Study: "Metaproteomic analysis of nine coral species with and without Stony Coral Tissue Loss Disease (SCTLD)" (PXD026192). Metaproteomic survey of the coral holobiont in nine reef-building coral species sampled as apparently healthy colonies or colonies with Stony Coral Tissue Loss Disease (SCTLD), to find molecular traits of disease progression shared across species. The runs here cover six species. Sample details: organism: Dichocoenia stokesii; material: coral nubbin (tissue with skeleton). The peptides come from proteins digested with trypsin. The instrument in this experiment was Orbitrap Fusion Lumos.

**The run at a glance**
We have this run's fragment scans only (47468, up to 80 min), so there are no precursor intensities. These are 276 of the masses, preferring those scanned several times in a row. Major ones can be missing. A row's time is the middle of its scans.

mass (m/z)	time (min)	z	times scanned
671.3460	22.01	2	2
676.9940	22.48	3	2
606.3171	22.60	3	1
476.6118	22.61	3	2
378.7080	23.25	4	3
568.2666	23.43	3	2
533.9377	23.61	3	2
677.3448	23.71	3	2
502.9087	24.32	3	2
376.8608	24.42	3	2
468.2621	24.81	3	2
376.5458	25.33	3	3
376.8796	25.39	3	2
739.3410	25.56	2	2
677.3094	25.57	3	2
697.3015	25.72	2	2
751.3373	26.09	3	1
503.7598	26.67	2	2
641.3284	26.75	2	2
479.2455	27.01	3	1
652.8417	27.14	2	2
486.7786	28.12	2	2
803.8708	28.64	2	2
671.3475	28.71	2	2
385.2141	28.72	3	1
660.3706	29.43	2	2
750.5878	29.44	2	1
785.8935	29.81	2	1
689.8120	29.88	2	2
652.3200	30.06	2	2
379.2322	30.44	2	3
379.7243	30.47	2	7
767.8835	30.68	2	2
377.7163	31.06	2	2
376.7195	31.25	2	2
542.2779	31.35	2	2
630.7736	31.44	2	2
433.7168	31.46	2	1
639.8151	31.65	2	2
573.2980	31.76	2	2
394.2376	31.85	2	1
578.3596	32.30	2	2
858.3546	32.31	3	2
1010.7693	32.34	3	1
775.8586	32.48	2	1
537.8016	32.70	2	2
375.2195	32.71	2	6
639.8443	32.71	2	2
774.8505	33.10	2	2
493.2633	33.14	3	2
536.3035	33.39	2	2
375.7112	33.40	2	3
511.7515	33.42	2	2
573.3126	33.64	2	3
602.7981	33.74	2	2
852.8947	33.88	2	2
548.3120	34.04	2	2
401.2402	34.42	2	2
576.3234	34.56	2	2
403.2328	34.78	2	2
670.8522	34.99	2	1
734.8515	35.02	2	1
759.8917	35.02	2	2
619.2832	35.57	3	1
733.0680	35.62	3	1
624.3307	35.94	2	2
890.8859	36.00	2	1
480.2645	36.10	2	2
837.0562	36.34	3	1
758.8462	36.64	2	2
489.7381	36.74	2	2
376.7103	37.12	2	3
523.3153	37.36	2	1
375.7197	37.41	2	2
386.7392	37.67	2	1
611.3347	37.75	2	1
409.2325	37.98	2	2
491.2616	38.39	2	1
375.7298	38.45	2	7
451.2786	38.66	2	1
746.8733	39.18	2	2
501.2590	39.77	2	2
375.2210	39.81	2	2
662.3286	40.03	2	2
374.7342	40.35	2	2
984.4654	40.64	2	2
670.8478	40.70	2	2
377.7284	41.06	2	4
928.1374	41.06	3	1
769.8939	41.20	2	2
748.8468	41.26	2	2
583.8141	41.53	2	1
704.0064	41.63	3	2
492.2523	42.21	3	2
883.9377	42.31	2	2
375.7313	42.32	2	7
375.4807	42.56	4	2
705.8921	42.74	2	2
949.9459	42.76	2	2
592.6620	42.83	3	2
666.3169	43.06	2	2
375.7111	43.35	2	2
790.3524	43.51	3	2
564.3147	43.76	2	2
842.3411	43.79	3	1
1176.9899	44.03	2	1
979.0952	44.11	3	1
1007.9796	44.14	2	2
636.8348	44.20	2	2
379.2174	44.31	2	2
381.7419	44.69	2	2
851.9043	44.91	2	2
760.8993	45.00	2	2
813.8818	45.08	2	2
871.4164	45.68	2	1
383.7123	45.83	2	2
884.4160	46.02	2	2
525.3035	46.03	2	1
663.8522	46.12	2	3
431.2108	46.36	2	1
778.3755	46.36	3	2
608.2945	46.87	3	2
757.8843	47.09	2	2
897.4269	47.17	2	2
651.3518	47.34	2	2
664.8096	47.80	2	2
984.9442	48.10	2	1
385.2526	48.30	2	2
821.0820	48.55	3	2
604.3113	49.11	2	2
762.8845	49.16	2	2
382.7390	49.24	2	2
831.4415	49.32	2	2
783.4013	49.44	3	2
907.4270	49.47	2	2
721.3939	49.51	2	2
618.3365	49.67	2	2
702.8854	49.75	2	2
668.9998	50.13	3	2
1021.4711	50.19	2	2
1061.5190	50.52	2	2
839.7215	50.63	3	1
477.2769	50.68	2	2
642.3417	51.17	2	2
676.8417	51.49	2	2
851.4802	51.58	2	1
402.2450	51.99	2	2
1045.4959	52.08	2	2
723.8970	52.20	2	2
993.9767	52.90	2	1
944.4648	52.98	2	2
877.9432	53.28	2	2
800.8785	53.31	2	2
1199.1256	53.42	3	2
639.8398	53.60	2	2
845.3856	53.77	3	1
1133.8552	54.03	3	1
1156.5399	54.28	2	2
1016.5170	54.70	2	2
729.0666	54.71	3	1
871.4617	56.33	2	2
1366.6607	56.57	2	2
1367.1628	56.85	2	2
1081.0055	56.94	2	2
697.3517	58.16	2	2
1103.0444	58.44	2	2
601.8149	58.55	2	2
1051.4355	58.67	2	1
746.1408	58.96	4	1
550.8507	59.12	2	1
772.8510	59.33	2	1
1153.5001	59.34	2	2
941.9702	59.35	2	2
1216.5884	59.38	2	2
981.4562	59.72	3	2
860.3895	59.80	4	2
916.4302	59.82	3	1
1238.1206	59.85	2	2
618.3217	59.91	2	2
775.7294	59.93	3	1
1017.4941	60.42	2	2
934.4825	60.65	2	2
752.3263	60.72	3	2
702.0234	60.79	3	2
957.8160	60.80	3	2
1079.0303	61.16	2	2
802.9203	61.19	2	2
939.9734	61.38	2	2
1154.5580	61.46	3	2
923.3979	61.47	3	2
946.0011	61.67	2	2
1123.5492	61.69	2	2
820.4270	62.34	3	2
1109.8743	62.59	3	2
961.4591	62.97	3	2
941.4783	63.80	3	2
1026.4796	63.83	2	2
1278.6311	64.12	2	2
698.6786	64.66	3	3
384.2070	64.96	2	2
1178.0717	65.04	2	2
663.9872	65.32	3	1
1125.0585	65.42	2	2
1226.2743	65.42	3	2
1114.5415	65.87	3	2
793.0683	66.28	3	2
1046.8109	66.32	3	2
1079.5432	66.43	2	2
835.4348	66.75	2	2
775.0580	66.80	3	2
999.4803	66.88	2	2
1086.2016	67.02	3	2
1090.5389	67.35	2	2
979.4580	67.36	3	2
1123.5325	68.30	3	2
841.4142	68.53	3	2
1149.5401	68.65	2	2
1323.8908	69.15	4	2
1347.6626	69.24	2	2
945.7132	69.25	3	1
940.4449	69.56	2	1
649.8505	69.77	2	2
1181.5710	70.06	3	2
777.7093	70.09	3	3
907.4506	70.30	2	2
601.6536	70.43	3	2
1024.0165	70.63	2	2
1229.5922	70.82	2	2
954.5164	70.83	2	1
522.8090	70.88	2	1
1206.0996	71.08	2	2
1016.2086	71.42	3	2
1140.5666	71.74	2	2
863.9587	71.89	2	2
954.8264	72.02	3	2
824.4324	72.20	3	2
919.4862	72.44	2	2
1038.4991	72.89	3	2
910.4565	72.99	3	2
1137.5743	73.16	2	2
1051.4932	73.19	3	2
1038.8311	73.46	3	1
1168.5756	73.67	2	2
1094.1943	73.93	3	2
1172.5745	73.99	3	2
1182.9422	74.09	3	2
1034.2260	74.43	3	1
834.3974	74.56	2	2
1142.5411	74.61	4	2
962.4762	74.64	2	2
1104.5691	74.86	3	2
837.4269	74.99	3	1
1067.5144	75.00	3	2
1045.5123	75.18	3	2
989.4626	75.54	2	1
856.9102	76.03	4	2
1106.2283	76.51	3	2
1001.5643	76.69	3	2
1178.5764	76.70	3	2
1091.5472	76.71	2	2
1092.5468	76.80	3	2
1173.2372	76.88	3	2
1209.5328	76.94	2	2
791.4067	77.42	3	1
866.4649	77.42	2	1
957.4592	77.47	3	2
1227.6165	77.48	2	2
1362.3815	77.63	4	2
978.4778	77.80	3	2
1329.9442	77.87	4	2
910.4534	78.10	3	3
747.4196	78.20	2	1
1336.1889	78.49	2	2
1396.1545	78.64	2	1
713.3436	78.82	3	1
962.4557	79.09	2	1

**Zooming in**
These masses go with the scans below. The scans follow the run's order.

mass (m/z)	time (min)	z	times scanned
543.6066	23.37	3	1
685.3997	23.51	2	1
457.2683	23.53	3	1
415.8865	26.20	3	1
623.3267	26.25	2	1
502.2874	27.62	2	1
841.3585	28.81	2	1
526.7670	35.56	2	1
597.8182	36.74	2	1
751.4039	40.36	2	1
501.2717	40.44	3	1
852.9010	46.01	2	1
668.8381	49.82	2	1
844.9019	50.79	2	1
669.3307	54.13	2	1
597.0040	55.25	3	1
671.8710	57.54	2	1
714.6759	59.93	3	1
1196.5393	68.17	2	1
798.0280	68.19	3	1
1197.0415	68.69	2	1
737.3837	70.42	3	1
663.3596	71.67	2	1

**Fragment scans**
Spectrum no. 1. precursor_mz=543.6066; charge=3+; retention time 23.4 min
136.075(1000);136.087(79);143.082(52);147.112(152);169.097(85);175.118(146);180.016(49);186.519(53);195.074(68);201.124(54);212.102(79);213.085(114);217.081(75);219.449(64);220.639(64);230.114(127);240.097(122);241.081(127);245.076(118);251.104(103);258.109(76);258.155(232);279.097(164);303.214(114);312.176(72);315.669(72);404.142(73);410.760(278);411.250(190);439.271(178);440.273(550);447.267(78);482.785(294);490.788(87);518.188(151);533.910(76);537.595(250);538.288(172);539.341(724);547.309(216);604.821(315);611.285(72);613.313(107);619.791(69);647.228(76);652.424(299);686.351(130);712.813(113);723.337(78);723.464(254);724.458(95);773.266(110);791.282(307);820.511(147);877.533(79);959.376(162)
Fragment assignments: 147.11 [y1] | 303.21 [y2] | 440.27 [y3] | 220.64 [y3^2] | 539.34 [y4] | 652.42 [y5] | 723.46 [y6] | 820.51 [y7] | 410.76 [y7^2] | 877.53 [y8] | 439.27 [y8^2] | 482.79 [y9^2] | 547.31 [y10^2] | 604.82 [y11^2] | 686.35 [y12^2] | 258.11 [b2] | 240.10 [b2-H2O] | 241.08 [b2-NH3] | 404.14 [b3-NH3] | 518.19 [b4-H2O] | 647.23 [b5-H2O] | 791.28 [b7-H2O] | 959.38 [b9-H2O] | 230.11 [a2] | 537.60 [prec-H2O^3] | 169.10 [internal PA] | 217.08 [internal ES] | 245.08 [internal DE] | 251.10 [internal YD-CO] | 279.10 [internal YD] | 136.08 [immonium Y]
Best candidate: QEYDESGPAIVHRK, confident

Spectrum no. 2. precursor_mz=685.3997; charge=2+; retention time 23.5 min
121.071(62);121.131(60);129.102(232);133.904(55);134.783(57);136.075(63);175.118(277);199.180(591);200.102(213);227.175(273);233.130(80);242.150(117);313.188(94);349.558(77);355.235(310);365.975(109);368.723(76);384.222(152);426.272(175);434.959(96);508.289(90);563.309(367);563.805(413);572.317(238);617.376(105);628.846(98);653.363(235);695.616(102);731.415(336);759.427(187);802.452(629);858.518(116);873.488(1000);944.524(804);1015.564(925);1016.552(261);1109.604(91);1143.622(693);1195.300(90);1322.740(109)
Fragment assignments: 175.12 [y1] | 617.38 [y5] | 731.42 [y6] | 802.45 [y7] | 873.49 [y8] | 944.52 [y9] | 1015.56 [y10] | 508.29 [y10^2] | 1143.62 [y11] | 572.32 [y11^2] | 628.85 [y12^2] | 227.18 [b2] | 355.24 [b3] | 426.27 [b4] | 563.31 [y11-H2O^2] | 563.81 [y11-NH3^2] | 199.18 [a2] | 200.10 [internal QA] | 242.15 [internal IQ] | 313.19 [internal IQA] | 384.22 [internal IQAA]
Best candidate: LIQAAAANSNLKR, confident

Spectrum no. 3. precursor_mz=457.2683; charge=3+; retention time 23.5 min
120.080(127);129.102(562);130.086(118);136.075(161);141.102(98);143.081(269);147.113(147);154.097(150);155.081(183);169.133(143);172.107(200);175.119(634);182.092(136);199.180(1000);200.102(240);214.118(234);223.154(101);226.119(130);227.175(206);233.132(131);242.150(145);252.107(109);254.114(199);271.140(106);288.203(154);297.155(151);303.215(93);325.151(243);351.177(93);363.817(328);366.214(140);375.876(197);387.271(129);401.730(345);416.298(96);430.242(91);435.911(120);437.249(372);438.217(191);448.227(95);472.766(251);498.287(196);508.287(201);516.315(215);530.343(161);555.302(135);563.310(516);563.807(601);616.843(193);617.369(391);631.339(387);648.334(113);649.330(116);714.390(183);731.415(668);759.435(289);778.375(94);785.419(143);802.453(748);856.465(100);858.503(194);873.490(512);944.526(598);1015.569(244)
Same neutral mass as scan 2, in a different charge state and at about the same time. Shared peaks include that scan's y1, y5, y6, y7, y8, y9, y10 and y10^2.
Fragment assignments: 175.12 [y1] | 303.22 [y2] | 416.30 [y3] | 530.34 [y4] | 617.37 [y5] | 731.42 [y6] | 366.21 [y6^2] | 802.45 [y7] | 401.73 [y7^2] | 873.49 [y8] | 437.25 [y8^2] | 944.53 [y9] | 472.77 [y9^2] | 1015.57 [y10] | 508.29 [y10^2] | 227.18 [b2] | 714.39 [y6-NH3] | 785.42 [y7-NH3] | 856.47 [y8-NH3] | 563.31 [y11-H2O^2] | 563.81 [y11-NH3^2] | 199.18 [a2] | 143.08 [internal AA] | 172.11 [internal QA-CO] | 200.10 [internal QA] | 214.12 [internal AAA] | 242.15 [internal IQ] | 271.14 [internal QAA]
Best candidate: LIQAAAANSNLKR, confident

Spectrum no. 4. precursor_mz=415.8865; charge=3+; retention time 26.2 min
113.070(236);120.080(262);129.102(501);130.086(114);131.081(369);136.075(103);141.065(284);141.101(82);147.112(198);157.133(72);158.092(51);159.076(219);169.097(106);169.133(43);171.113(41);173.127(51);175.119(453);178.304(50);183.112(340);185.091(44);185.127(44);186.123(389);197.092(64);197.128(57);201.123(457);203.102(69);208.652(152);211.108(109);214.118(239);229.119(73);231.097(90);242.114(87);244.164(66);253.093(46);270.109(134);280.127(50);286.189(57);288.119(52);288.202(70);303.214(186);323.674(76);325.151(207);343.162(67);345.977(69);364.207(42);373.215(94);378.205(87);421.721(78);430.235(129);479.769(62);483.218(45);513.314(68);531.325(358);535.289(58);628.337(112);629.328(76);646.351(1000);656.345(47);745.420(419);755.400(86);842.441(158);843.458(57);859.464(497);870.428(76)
Fragment assignments: 175.12 [y1] | 303.21 [y2] | 208.65 [y3^2] | 531.33 [y4] | 646.35 [y5] | 745.42 [y6] | 373.22 [y6^2] | 859.46 [y7] | 430.24 [y7^2] | 479.77 [y8^2] | 159.08 [b2] | 288.12 [b3] | 158.09 [y1-NH3] | 286.19 [y2-NH3] | 513.31 [y4-H2O] | 628.34 [y5-H2O] | 629.33 [y5-NH3] | 364.21 [y6-H2O^2] | 842.44 [y7-NH3] | 421.72 [y7-NH3^2] | 535.29 [y9-H2O^2] | 141.07 [b2-H2O] | 270.11 [b3-H2O] | 483.22 [b5-H2O] | 131.08 [a2] | 186.12 [internal VN-CO] | 201.12 [internal EV-CO] | 203.10 [internal TE-CO] | 211.11 [internal EV-H2O] | 214.12 [internal VN] | 229.12 [internal EV] | 231.10 [internal TE] | 325.15 [internal EVN-H2O] | 343.16 [internal EVN]
Best candidate: GTEVNVDDIKR, confident

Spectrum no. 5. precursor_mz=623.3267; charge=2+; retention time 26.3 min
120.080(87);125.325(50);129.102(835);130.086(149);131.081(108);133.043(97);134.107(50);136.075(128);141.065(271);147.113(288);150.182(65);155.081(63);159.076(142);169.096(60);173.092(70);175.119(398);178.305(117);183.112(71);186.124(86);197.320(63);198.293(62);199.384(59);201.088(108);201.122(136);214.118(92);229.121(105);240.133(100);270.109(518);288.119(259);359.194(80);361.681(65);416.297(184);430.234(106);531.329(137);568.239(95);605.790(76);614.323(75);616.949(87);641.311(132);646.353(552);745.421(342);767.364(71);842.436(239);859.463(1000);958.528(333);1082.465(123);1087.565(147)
Same neutral mass as scan 4, at another charge and at about the same time. The peaks in common include scan 4's b2, b3, y1, y4, y5, y6, y7 and y7^2.
Fragment assignments: 175.12 [y1] | 416.30 [y3] | 531.33 [y4] | 646.35 [y5] | 745.42 [y6] | 859.46 [y7] | 430.23 [y7^2] | 958.53 [y8] | 1087.57 [y9] | 159.08 [b2] | 288.12 [b3] | 842.44 [y7-NH3] | 141.07 [b2-H2O] | 270.11 [b3-H2O] | 131.08 [a2] | 614.32 [prec-H2O^2] | 186.12 [internal VN-CO] | 214.12 [internal VN]
Best candidate: GTEVNVDDIKR, confident

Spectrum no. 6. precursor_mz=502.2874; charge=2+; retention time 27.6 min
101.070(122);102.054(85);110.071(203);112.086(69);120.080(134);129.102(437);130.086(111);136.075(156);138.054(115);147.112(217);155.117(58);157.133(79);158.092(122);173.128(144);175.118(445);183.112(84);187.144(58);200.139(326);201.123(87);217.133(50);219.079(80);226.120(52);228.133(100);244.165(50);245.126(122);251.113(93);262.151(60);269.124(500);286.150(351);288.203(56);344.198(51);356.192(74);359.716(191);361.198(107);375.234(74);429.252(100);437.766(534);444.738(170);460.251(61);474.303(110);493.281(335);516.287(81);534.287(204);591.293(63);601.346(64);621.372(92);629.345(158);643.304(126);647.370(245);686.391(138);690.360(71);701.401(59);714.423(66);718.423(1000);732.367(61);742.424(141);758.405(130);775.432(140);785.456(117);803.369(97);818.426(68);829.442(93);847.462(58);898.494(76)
Fragment assignments: 175.12 [y1] | 262.15 [y2] | 375.23 [y3] | 474.30 [y4] | 621.37 [y5] | 718.42 [y6] | 359.72 [y6^2] | 437.77 [y7^2] | 286.15 [b2] | 629.35 [b5] | 742.42 [b6] | 158.09 [y1-NH3] | 245.13 [y2-NH3] | 701.40 [y6-NH3] | 429.25 [y7-NH3^2] | 269.12 [b2-NH3] | 102.05 [a1] | 601.35 [a5] | 714.42 [a6] | 493.28 [prec-H2O^2] | 173.13 [internal LS-CO] | 183.11 [internal LS-H2O] | 201.12 [internal LS] | 344.20 [internal PFV] | 112.09 [immonium R-NH3] | 120.08 [immonium F]
Best candidate: ERPFVLSR, confident

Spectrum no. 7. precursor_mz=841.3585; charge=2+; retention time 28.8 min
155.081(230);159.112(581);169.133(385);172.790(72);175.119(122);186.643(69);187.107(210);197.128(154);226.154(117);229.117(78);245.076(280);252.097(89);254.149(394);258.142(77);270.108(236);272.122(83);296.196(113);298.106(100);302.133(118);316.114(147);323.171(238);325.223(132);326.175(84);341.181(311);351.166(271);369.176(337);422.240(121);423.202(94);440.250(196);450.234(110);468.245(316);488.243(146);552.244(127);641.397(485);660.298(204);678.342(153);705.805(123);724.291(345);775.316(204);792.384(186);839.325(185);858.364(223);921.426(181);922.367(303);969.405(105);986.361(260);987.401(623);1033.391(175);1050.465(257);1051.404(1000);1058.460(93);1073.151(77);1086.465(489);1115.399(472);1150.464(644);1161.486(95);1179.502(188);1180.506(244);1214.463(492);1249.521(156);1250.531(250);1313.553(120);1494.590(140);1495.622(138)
Fragment assignments: 175.12 [y1] | 423.20 [y3] | 552.24 [y4] | 724.29 [y6] | 839.33 [y7] | 986.36 [y8] | 1115.40 [y9] | 1214.46 [y10] | 705.81 [y12^2] | 272.12 [b3] | 369.18 [b4] | 468.25 [b5] | 488.24 [y4-CH4SO] | 660.30 [y6-CH4SO] | 775.32 [y7-CH4SO] | 1051.40 [y9-CH4SO] | 1150.46 [y10-CH4SO] | 351.17 [b4-H2O] | 450.23 [b5-H2O] | 678.34 [b7-H2O] | 187.11 [a2] | 341.18 [a4] | 440.25 [a5] | 254.15 [internal GPV] | 270.11 [internal DGP] | 296.20 [internal PVV]
Best candidate: VDGPVVEM[Oxidation]DGDEM[Oxidation]TR, confident

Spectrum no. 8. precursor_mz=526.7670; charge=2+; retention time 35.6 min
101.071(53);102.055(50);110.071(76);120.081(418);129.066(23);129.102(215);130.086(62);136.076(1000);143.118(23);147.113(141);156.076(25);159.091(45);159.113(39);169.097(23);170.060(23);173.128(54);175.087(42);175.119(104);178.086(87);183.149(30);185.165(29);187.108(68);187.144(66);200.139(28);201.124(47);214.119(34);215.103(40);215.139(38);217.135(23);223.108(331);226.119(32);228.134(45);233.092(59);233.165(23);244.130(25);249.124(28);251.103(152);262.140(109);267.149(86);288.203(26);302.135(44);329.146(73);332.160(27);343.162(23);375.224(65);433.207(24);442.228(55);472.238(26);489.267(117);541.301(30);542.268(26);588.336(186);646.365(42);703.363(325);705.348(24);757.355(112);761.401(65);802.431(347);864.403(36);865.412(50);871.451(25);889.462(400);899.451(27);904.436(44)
Fragment assignments: 147.11 [y1] | 262.14 [y2] | 375.22 [y3] | 489.27 [y4] | 588.34 [y5] | 703.36 [y6] | 802.43 [y7] | 889.46 [y8] | 251.10 [b2] | 129.10 [y1-H2O] | 130.09 [y1-NH3] | 244.13 [y2-H2O] | 472.24 [y4-NH3] | 871.45 [y8-H2O] | 233.09 [b2-H2O] | 332.16 [b3-H2O] | 223.11 [a2] | 159.11 [internal SV-CO] | 169.10 [internal SV-H2O] | 187.11 [internal SV] | 200.14 [internal NL-CO] | 214.12 [internal VN] | 215.10 [internal VD] | 228.13 [internal NL] | 302.14 [internal SVD] | 329.15 [internal DVN] | 343.16 [internal NLD] | 442.23 [internal DVNL] | 136.08 [immonium Y]
Best candidate: YSVDVNLDK, confident

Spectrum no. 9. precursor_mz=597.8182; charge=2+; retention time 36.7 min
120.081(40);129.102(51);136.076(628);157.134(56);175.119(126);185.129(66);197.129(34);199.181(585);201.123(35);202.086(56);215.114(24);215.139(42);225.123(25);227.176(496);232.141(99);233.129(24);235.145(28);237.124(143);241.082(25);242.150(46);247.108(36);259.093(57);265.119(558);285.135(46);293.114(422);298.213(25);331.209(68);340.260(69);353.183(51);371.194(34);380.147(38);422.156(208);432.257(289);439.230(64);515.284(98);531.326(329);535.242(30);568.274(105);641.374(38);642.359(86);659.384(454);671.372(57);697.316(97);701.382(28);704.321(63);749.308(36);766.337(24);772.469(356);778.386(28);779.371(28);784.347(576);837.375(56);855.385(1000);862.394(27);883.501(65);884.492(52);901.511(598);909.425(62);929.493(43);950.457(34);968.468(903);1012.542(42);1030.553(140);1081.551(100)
Fragment assignments: 175.12 [y1] | 439.23 [y3] | 568.27 [y4] | 697.32 [y5] | 784.35 [y6] | 855.39 [y7] | 968.47 [y8] | 1081.55 [y9] | 227.18 [b2] | 340.26 [b3] | 766.34 [y6-H2O] | 837.38 [y7-H2O] | 950.46 [y8-H2O] | 199.18 [a2] | 157.13 [internal IA-CO] | 185.13 [internal IA] | 237.12 [internal TY-CO] | 241.08 [internal EE-H2O] | 247.11 [internal TY-H2O] | 259.09 [internal EE] | 265.12 [internal TY] | 298.21 [internal LIA] | 136.08 [immonium Y]
Best candidate: LLIASEETYR, fairly confident
Another precursor seems to contribute: YEELQVTVGR (2+, m/z 597.31): 232.14 [y2] | 293.11 [b2] | 331.21 [y3] | 422.16 [b3] | 432.26 [y4] | 531.33 [y5] | 535.24 [b4] | 659.38 [y6] | 772.47 [y7] | 901.51 [y8] | 1030.55 [y9]

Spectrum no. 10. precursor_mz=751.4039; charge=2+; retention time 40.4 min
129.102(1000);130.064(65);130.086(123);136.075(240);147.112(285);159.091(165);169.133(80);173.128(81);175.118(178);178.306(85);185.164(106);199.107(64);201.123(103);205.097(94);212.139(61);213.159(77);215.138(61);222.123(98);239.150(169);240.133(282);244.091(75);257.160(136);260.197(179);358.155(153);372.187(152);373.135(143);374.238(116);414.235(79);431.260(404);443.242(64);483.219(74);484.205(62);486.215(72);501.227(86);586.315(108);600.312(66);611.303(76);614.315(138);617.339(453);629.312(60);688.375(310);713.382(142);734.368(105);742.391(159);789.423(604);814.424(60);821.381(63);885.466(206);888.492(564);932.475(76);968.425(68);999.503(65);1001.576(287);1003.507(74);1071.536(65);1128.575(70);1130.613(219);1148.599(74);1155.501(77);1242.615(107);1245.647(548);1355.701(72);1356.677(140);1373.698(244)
Fragment assignments: 147.11 [y1] | 260.20 [y2] | 374.24 [y3] | 431.26 [y4] | 617.34 [y5] | 688.38 [y6] | 789.42 [y7] | 888.49 [y8] | 1001.58 [y9] | 1130.61 [y10] | 1245.65 [y11] | 1373.70 [y12] | 257.16 [b2] | 372.19 [b3] | 501.23 [b4] | 614.32 [b5] | 713.38 [b6] | 814.42 [b7] | 885.47 [b8] | 443.24 [b8^2] | 1071.54 [b9] | 1128.58 [b10] | 1242.62 [b11] | 1355.70 [b12] | 129.10 [y1-H2O] | 130.09 [y1-NH3] | 414.24 [y4-NH3] | 600.31 [y5-NH3] | 1356.68 [y12-NH3] | 239.15 [b2-H2O] | 240.13 [b2-NH3] | 483.22 [b4-H2O] | 484.21 [b4-NH3] | 586.32 [a5] | 742.39 [prec-H2O^2] | 173.13 [internal VT-CO] | 185.16 [internal IV-CO] | 201.12 [internal VT] | 213.16 [internal IV] | 244.09 [internal QD] | 373.14 [internal QDE] | 486.22 [internal QDEI] | 159.09 [immonium W]
Best candidate: KQDEIVTAWGNLK, confident

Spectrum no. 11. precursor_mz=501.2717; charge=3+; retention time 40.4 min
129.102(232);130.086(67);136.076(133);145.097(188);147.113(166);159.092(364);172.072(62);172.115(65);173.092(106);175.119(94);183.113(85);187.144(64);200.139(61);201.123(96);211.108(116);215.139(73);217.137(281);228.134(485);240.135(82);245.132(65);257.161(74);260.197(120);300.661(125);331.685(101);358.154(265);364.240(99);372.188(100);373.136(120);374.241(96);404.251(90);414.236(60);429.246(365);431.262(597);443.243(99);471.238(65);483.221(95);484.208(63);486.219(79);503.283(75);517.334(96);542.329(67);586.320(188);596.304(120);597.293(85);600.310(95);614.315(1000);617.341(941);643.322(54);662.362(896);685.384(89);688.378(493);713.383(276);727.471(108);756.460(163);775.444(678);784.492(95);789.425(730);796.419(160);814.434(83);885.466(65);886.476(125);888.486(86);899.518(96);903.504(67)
Same neutral mass as scan 10, at another charge and at about the same time. Recurring here: that scan's b8, y1, y2, y3, y4, y5, y6 and y7.
Fragment assignments: 147.11 [y1] | 260.20 [y2] | 374.24 [y3] | 431.26 [y4] | 617.34 [y5] | 688.38 [y6] | 789.43 [y7] | 257.16 [b2] | 372.19 [b3] | 614.32 [b5] | 713.38 [b6] | 814.43 [b7] | 885.47 [b8] | 129.10 [y1-H2O] | 130.09 [y1-NH3] | 414.24 [y4-NH3] | 600.31 [y5-NH3] | 300.66 [y5-NH3^2] | 240.14 [b2-NH3] | 483.22 [b4-H2O] | 484.21 [b4-NH3] | 596.30 [b5-H2O] | 597.29 [b5-NH3] | 796.42 [b7-H2O] | 586.32 [a5] | 685.38 [a6] | 145.10 [internal TA-CO] | 172.07 [internal GN] | 173.09 [internal TA] | 183.11 [internal VT-H2O] | 200.14 [internal NL-CO] | 201.12 [internal VT] | 228.13 [internal NL] | 358.15 [internal WGN] | 373.14 [internal QDE] | 471.24 [internal WGNL] | 486.22 [internal QDEI] | 159.09 [immonium W]
Best candidate: KQDEIVTAWGNLK, confident

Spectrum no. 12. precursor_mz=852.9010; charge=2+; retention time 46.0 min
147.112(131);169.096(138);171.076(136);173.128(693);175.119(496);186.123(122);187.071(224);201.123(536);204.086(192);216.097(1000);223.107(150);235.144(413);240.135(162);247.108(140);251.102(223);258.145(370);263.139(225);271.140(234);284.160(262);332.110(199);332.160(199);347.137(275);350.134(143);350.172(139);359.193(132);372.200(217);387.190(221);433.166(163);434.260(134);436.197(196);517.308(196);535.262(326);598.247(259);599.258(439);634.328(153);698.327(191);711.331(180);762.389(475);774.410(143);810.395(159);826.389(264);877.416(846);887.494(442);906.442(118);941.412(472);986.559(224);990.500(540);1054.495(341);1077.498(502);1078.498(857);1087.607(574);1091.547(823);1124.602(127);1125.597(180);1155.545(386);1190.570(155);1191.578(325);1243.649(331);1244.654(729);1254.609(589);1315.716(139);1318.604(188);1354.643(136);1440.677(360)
Fragment assignments: no assignments
Best candidate: no reliable match

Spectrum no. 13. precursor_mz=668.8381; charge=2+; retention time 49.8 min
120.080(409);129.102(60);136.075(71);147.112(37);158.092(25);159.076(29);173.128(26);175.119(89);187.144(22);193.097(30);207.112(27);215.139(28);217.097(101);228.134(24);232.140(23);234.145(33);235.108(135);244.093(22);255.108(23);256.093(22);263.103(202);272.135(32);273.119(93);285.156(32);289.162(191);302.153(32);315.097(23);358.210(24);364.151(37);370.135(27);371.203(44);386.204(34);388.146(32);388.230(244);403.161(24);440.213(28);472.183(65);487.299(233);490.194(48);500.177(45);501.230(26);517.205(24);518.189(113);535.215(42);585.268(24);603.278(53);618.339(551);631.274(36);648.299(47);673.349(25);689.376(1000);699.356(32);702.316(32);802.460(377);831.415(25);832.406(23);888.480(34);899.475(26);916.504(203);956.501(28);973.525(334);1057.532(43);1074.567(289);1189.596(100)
Fragment assignments: 175.12 [y1] | 232.14 [y2] | 289.16 [y3] | 388.23 [y4] | 487.30 [y5] | 618.34 [y6] | 689.38 [y7] | 802.46 [y8] | 916.50 [y9] | 973.53 [y10] | 1074.57 [y11] | 1189.60 [y12] | 263.10 [b2] | 364.15 [b3] | 535.22 [b5] | 648.30 [b6] | 158.09 [y1-NH3] | 272.14 [y3-NH3] | 371.20 [y4-NH3] | 899.48 [y9-NH3] | 956.50 [y10-NH3] | 403.16 [b4-H2O] | 517.21 [b5-H2O] | 518.19 [b5-NH3] | 631.27 [b6-NH3] | 702.32 [b7-NH3] | 235.11 [a2] | 159.08 [internal TG] | 228.13 [internal NL] | 255.11 [internal TGN-H2O] | 273.12 [internal TGN] | 285.16 [internal GNL] | 302.15 [internal AMV] | 386.20 [internal TGNL] | 388.15 [internal DTGN] | 120.08 [immonium F]
Best candidate: FDTGNLAMVVGGR, confident

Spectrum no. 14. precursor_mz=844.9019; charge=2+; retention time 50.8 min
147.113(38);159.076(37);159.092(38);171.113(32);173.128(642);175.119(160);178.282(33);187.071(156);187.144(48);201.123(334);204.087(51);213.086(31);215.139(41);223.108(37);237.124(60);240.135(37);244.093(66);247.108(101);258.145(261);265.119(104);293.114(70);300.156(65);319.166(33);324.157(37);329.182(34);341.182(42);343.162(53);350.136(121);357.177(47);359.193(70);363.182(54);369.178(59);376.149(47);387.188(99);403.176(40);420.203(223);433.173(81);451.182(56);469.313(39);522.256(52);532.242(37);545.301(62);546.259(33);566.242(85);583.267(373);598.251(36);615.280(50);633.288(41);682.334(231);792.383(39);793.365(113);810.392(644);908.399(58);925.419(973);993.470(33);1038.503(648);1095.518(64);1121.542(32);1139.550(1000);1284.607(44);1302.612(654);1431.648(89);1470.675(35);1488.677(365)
Fragment assignments: no assignments
Best candidate: no confident match

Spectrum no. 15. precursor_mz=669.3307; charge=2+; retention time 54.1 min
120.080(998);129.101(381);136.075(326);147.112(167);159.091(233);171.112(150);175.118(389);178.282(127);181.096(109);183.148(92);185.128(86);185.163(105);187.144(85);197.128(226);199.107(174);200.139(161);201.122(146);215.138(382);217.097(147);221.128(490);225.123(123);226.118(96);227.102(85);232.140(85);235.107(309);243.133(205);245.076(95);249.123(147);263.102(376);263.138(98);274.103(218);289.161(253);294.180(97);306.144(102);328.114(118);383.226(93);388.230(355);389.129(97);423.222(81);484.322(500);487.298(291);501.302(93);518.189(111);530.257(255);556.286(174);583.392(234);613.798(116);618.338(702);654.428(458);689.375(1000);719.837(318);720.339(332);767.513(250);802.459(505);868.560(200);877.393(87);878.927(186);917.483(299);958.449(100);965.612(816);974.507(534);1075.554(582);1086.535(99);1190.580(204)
Against scan 13, the neutral mass is about 0.99 Da heavier. Recurring here: scan 13's y1, y2, y3, y4, y5, y6, y7 and y8. Shifted by that mass: scan 13's y9 to 917.48, y10 to 974.51, y11 to 1075.55, y12 to 1190.58.
Fragment assignments: 175.12 [y1] | 232.14 [y2] | 289.16 [y3] | 388.23 [y4] | 487.30 [y5] | 618.34 [y6] | 689.38 [y7] | 802.46 [y8] | 917.48 [y9] | 974.51 [y10] | 1075.55 [y11] | 1190.58 [y12] | 263.10 [b2] | 518.19 [b5-H2O] | 235.11 [a2] | 185.13 [internal LA] | 274.10 [internal DTG] | 389.13 [internal DTGN[Deamidated]] | 120.08 [immonium F]
Best candidate: FDTGN[Deamidated]LAMVVGGR, confident

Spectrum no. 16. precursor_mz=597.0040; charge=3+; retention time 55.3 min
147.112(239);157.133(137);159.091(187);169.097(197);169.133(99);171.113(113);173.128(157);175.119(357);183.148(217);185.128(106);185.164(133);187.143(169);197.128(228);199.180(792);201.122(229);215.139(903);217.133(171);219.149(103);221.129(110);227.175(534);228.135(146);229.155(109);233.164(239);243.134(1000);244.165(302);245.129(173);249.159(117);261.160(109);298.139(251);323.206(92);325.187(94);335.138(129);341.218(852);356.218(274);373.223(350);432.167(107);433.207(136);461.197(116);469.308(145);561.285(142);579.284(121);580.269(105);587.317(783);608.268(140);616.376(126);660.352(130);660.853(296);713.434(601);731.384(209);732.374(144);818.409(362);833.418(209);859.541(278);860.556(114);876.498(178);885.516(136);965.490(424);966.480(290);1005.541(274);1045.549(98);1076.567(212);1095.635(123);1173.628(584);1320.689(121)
Fragment assignments: no assignments
Best candidate: unidentified

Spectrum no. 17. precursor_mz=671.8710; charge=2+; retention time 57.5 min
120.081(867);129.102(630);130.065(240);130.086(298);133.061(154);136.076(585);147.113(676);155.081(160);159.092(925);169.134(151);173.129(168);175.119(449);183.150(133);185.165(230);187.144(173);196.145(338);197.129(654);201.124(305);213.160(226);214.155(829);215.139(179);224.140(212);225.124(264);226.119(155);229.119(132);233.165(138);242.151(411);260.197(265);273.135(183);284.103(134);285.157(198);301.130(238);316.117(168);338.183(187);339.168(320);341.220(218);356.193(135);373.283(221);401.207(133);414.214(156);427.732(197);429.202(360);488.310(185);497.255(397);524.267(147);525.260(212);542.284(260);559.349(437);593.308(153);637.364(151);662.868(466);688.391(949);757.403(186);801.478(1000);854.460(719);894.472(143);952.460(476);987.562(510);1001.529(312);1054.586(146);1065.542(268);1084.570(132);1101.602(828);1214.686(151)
Fragment assignments: 147.11 [y1] | 260.20 [y2] | 373.28 [y3] | 488.31 [y4] | 559.35 [y5] | 688.39 [y6] | 801.48 [y7] | 987.56 [y8] | 1101.60 [y9] | 1214.69 [y10] | 242.15 [b2] | 356.19 [b3] | 129.10 [y1-H2O] | 130.09 [y1-NH3] | 1084.57 [y9-NH3] | 224.14 [b2-H2O] | 225.12 [b2-NH3] | 338.18 [b3-H2O] | 339.17 [b3-NH3] | 524.27 [b4-H2O] | 952.46 [b8-H2O] | 1065.54 [b9-H2O] | 214.16 [a2] | 662.87 [prec-H2O^2] | 201.12 [internal DL-CO] | 229.12 [internal DL] | 273.14 [internal NW-CO] | 301.13 [internal NW] | 316.12 [internal EAD] | 414.21 [internal LNW] | 429.20 [internal LEAD] | 159.09 [immonium W]
Best candidate: QLNWLEADLIK, confident

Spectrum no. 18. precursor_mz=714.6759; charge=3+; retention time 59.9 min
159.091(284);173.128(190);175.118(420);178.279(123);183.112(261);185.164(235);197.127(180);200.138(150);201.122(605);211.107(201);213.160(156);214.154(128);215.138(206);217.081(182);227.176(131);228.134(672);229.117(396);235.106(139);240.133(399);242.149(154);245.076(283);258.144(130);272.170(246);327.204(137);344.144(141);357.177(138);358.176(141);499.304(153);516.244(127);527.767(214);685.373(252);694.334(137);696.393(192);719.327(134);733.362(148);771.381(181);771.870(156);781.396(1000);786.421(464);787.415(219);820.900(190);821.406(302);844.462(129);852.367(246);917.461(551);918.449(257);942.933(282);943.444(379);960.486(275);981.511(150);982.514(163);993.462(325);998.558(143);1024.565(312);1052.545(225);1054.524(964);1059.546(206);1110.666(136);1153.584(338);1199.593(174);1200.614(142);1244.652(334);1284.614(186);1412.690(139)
Fragment assignments: 175.12 [y1] | 272.17 [y2] | 499.30 [y4] | 685.37 [y5] | 786.42 [y6] | 917.46 [y7] | 1054.52 [y8] | 527.77 [y8^2] | 1153.58 [y9] | 1284.61 [y10] | 1412.69 [y11] | 820.90 [y13^2] | 942.93 [y15^2] | 258.14 [b3] | 240.13 [b3-H2O] | 344.14 [internal DEV] | 357.18 [internal VEQ] | 159.09 [immonium W] | 821.41 [y13^2+i]
Best candidate: GSIDEVEQMVHMTWVQPR, confident

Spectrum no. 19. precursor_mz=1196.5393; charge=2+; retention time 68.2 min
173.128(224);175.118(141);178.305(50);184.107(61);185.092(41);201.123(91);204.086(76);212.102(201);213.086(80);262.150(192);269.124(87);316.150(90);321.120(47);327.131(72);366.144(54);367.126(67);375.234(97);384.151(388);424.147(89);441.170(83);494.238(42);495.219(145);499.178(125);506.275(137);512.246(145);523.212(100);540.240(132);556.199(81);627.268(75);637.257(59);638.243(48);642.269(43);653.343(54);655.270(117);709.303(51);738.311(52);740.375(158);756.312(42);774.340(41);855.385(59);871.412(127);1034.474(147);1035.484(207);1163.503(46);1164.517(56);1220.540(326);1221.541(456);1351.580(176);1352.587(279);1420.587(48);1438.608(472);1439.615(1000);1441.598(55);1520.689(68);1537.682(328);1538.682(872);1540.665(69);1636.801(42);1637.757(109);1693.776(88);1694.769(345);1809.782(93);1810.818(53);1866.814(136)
Fragment assignments: 175.12 [y1] | 262.15 [y2] | 375.23 [y3] | 506.28 [y4] | 653.34 [y5] | 871.41 [y7] | 1034.47 [y8] | 1220.54 [y10] | 1351.58 [y11] | 1438.61 [y12] | 1537.68 [y13] | 1693.78 [y15] | 201.12 [b2] | 316.15 [b3] | 756.31 [b8] | 855.39 [b9] | 1420.59 [y12-H2O] | 738.31 [b8-H2O] | 173.13 [a2] | 269.12 [internal PNG] | 327.13 [internal DPN] | 366.14 [internal M[Oxidation]AF] | 384.15 [internal DPNG] | 441.17 [internal PNGDG] | 540.24 [internal PNGDGV] | 1221.54 [y10+i] | 1352.59 [y11+i]
Best candidate: TVDPNGDGVVSMGEYM[Oxidation]AFMISR, fairly confident; TVDPNGDGVVSMGEYMAFM[Oxidation]ISR, doubtful

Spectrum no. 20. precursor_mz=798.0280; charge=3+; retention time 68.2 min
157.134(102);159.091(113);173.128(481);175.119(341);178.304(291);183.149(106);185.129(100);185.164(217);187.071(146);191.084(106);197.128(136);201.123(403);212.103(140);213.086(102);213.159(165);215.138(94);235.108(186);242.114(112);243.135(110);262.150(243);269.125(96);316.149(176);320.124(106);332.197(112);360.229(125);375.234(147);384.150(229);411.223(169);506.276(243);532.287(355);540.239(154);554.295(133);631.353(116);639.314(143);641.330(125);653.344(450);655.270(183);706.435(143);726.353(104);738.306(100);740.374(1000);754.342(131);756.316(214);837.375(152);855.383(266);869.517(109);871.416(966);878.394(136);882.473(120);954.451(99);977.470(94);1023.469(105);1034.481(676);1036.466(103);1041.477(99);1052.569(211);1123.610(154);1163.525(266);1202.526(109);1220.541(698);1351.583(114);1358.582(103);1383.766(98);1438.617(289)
The same neutral mass as scan 19, at another charge and at about the same time. The peaks in common include that scan's y3, y4, y5, y7, y8, y10, y11 and y12.
Fragment assignments: 175.12 [y1] | 262.15 [y2] | 375.23 [y3] | 506.28 [y4] | 653.34 [y5] | 871.42 [y7] | 1034.48 [y8] | 1163.53 [y9] | 1220.54 [y10] | 1351.58 [y11] | 1438.62 [y12] | 201.12 [b2] | 316.15 [b3] | 756.32 [b8] | 855.38 [b9] | 954.45 [b10] | 1041.48 [b11] | 1358.58 [b14] | 1202.53 [y10-H2O] | 738.31 [b8-H2O] | 837.38 [b9-H2O] | 1023.47 [b11-H2O] | 173.13 [a2] | 187.07 [internal GE] | 212.10 [internal PN] | 213.09 [internal DP] | 269.13 [internal PNG] | 384.15 [internal DPNG] | 540.24 [internal PNGDGV]
Best candidate: TVDPNGDGVVSMGEYM[Oxidation]AFMISR, fairly confident; TVDPNGDGVVSMGEYMAFM[Oxidation]ISR, doubtful

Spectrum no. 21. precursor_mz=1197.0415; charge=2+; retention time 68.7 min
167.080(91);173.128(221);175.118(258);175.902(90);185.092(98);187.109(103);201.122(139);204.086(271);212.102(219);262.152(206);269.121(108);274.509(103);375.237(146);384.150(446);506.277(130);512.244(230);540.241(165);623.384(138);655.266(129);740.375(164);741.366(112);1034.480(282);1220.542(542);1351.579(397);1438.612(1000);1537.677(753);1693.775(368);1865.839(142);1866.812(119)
Fragment assignments: 175.12 [y1] | 262.15 [y2] | 375.24 [y3] | 506.28 [y4] | 1034.48 [y8] | 1220.54 [y10] | 1351.58 [y11] | 1438.61 [y12] | 1537.68 [y13] | 1693.78 [y15] | 1865.84 [y17] | 201.12 [b2] | 173.13 [a2] | 187.11 [internal VS] | 212.10 [internal PN] | 384.15 [internal DPNG] | 540.24 [internal PNGDGV]
Best candidate: TVDPNGDGVVSMGEYM[Oxidation]AFMISR isolated at M+1, tentative; TVDPNGDGVVSMGEYMAFM[Oxidation]ISR isolated at M+1, tentative

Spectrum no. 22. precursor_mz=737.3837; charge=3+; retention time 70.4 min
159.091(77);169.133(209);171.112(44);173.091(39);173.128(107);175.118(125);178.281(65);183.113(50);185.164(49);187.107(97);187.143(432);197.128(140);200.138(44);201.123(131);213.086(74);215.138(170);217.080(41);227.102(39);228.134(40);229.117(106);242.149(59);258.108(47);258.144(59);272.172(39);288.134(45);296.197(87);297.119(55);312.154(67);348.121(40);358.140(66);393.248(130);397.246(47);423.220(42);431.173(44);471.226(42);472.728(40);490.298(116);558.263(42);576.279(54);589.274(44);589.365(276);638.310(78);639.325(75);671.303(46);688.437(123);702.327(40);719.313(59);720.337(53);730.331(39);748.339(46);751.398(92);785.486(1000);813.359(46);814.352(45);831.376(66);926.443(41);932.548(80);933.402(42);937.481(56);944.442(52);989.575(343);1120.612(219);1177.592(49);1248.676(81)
Fragment assignments: 175.12 [y1] | 490.30 [y4] | 589.37 [y5] | 688.44 [y6] | 785.49 [y7] | 393.25 [y7^2] | 932.55 [y8] | 989.58 [y9] | 1120.61 [y10] | 1248.68 [y11] | 215.14 [b2] | 748.34 [b6] | 197.13 [b2-H2O] | 730.33 [b6-H2O] | 831.38 [b7-H2O] | 944.44 [b8-H2O] | 187.14 [a2] | 720.34 [a6] | 173.13 [internal VT-CO] | 183.11 [internal VT-H2O] | 201.12 [internal VT] | 217.08 [internal DT] | 242.15 [internal LQ] | 288.13 [internal TW] | 296.20 [internal PVV] | 348.12 [internal MDT] | 397.25 [internal PVVT] | 159.09 [immonium W]
Best candidate: TIMDTWTLQMGFPVVTITR, confident

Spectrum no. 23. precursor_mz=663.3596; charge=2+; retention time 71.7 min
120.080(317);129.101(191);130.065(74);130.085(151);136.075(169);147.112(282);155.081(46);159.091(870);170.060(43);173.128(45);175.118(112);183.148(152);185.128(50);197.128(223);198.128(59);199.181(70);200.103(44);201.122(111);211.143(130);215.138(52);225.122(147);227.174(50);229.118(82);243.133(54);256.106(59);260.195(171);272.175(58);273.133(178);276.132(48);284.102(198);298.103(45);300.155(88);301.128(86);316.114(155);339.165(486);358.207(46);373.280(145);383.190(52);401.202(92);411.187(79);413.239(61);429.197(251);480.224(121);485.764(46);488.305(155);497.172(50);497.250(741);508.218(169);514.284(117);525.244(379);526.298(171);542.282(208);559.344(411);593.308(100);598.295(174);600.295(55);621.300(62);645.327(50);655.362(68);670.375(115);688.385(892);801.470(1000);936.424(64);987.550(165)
Against scan 17, this peptide measures about 17.02 Da lighter. Recurring here: scan 17's y1, y2, y3, y4, y5, y6, y7 and y8. Moved by the same mass: scan 17's b2 to 225.12, b3 to 339.17.
Fragment assignments: 147.11 [y1] | 260.20 [y2] | 373.28 [y3] | 488.31 [y4] | 559.34 [y5] | 688.39 [y6] | 801.47 [y7] | 987.55 [y8] | 225.12 [b2] | 339.17 [b3] | 525.24 [b4] | 129.10 [y1-H2O] | 130.09 [y1-NH3] | 670.38 [y6-H2O] | 485.76 [y8-NH3^2] | 508.22 [b4-NH3] | 621.30 [b5-NH3] | 197.13 [a2] | 497.25 [a4] | 199.18 [internal LI-CO] | 201.12 [internal DL-CO] | 215.14 [internal LE-CO] | 227.17 [internal LI] | 229.12 [internal DL] | 243.13 [internal LE] | 273.13 [internal NW-CO] | 298.10 [internal EAD-H2O] | 300.16 [internal ADL] | 301.13 [internal NW] | 316.11 [internal EAD] | 413.24 [internal ADLI] | 429.20 [internal LEAD] | 159.09 [immonium W]
Best candidate: [Gln->pyro-Glu]-QLNWLEADLIK, confident

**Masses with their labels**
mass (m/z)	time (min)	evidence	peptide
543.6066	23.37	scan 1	QEYDESGPAIVHRK
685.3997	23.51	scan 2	LIQAAAANSNLKR
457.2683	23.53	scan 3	LIQAAAANSNLKR
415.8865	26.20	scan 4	GTEVNVDDIKR
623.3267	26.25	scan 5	GTEVNVDDIKR
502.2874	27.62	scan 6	ERPFVLSR
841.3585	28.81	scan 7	VDGPVVEM[Oxidation]DGDEM[Oxidation]TR
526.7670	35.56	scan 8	YSVDVNLDK
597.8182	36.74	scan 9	LLIASEETYR
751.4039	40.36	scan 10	KQDEIVTAWGNLK
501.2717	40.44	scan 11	KQDEIVTAWGNLK
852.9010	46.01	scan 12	unassigned
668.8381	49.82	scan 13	FDTGNLAMVVGGR
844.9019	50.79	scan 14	unassigned
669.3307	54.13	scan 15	FDTGN[Deamidated]LAMVVGGR
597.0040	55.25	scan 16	unassigned
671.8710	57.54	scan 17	QLNWLEADLIK
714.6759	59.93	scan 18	GSIDEVEQMVHMTWVQPR
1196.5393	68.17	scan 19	TVDPNGDGVVSMGEYM[Oxidation]AFMISR (site uncertain)
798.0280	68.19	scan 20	TVDPNGDGVVSMGEYM[Oxidation]AFMISR (site uncertain)
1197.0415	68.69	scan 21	TVDPNGDGVVSMGEYM[Oxidation]AFMISR isolated at M+1 (site uncertain)
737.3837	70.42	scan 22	TIMDTWTLQMGFPVVTITR
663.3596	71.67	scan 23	[Gln->pyro-Glu]-QLNWLEADLIK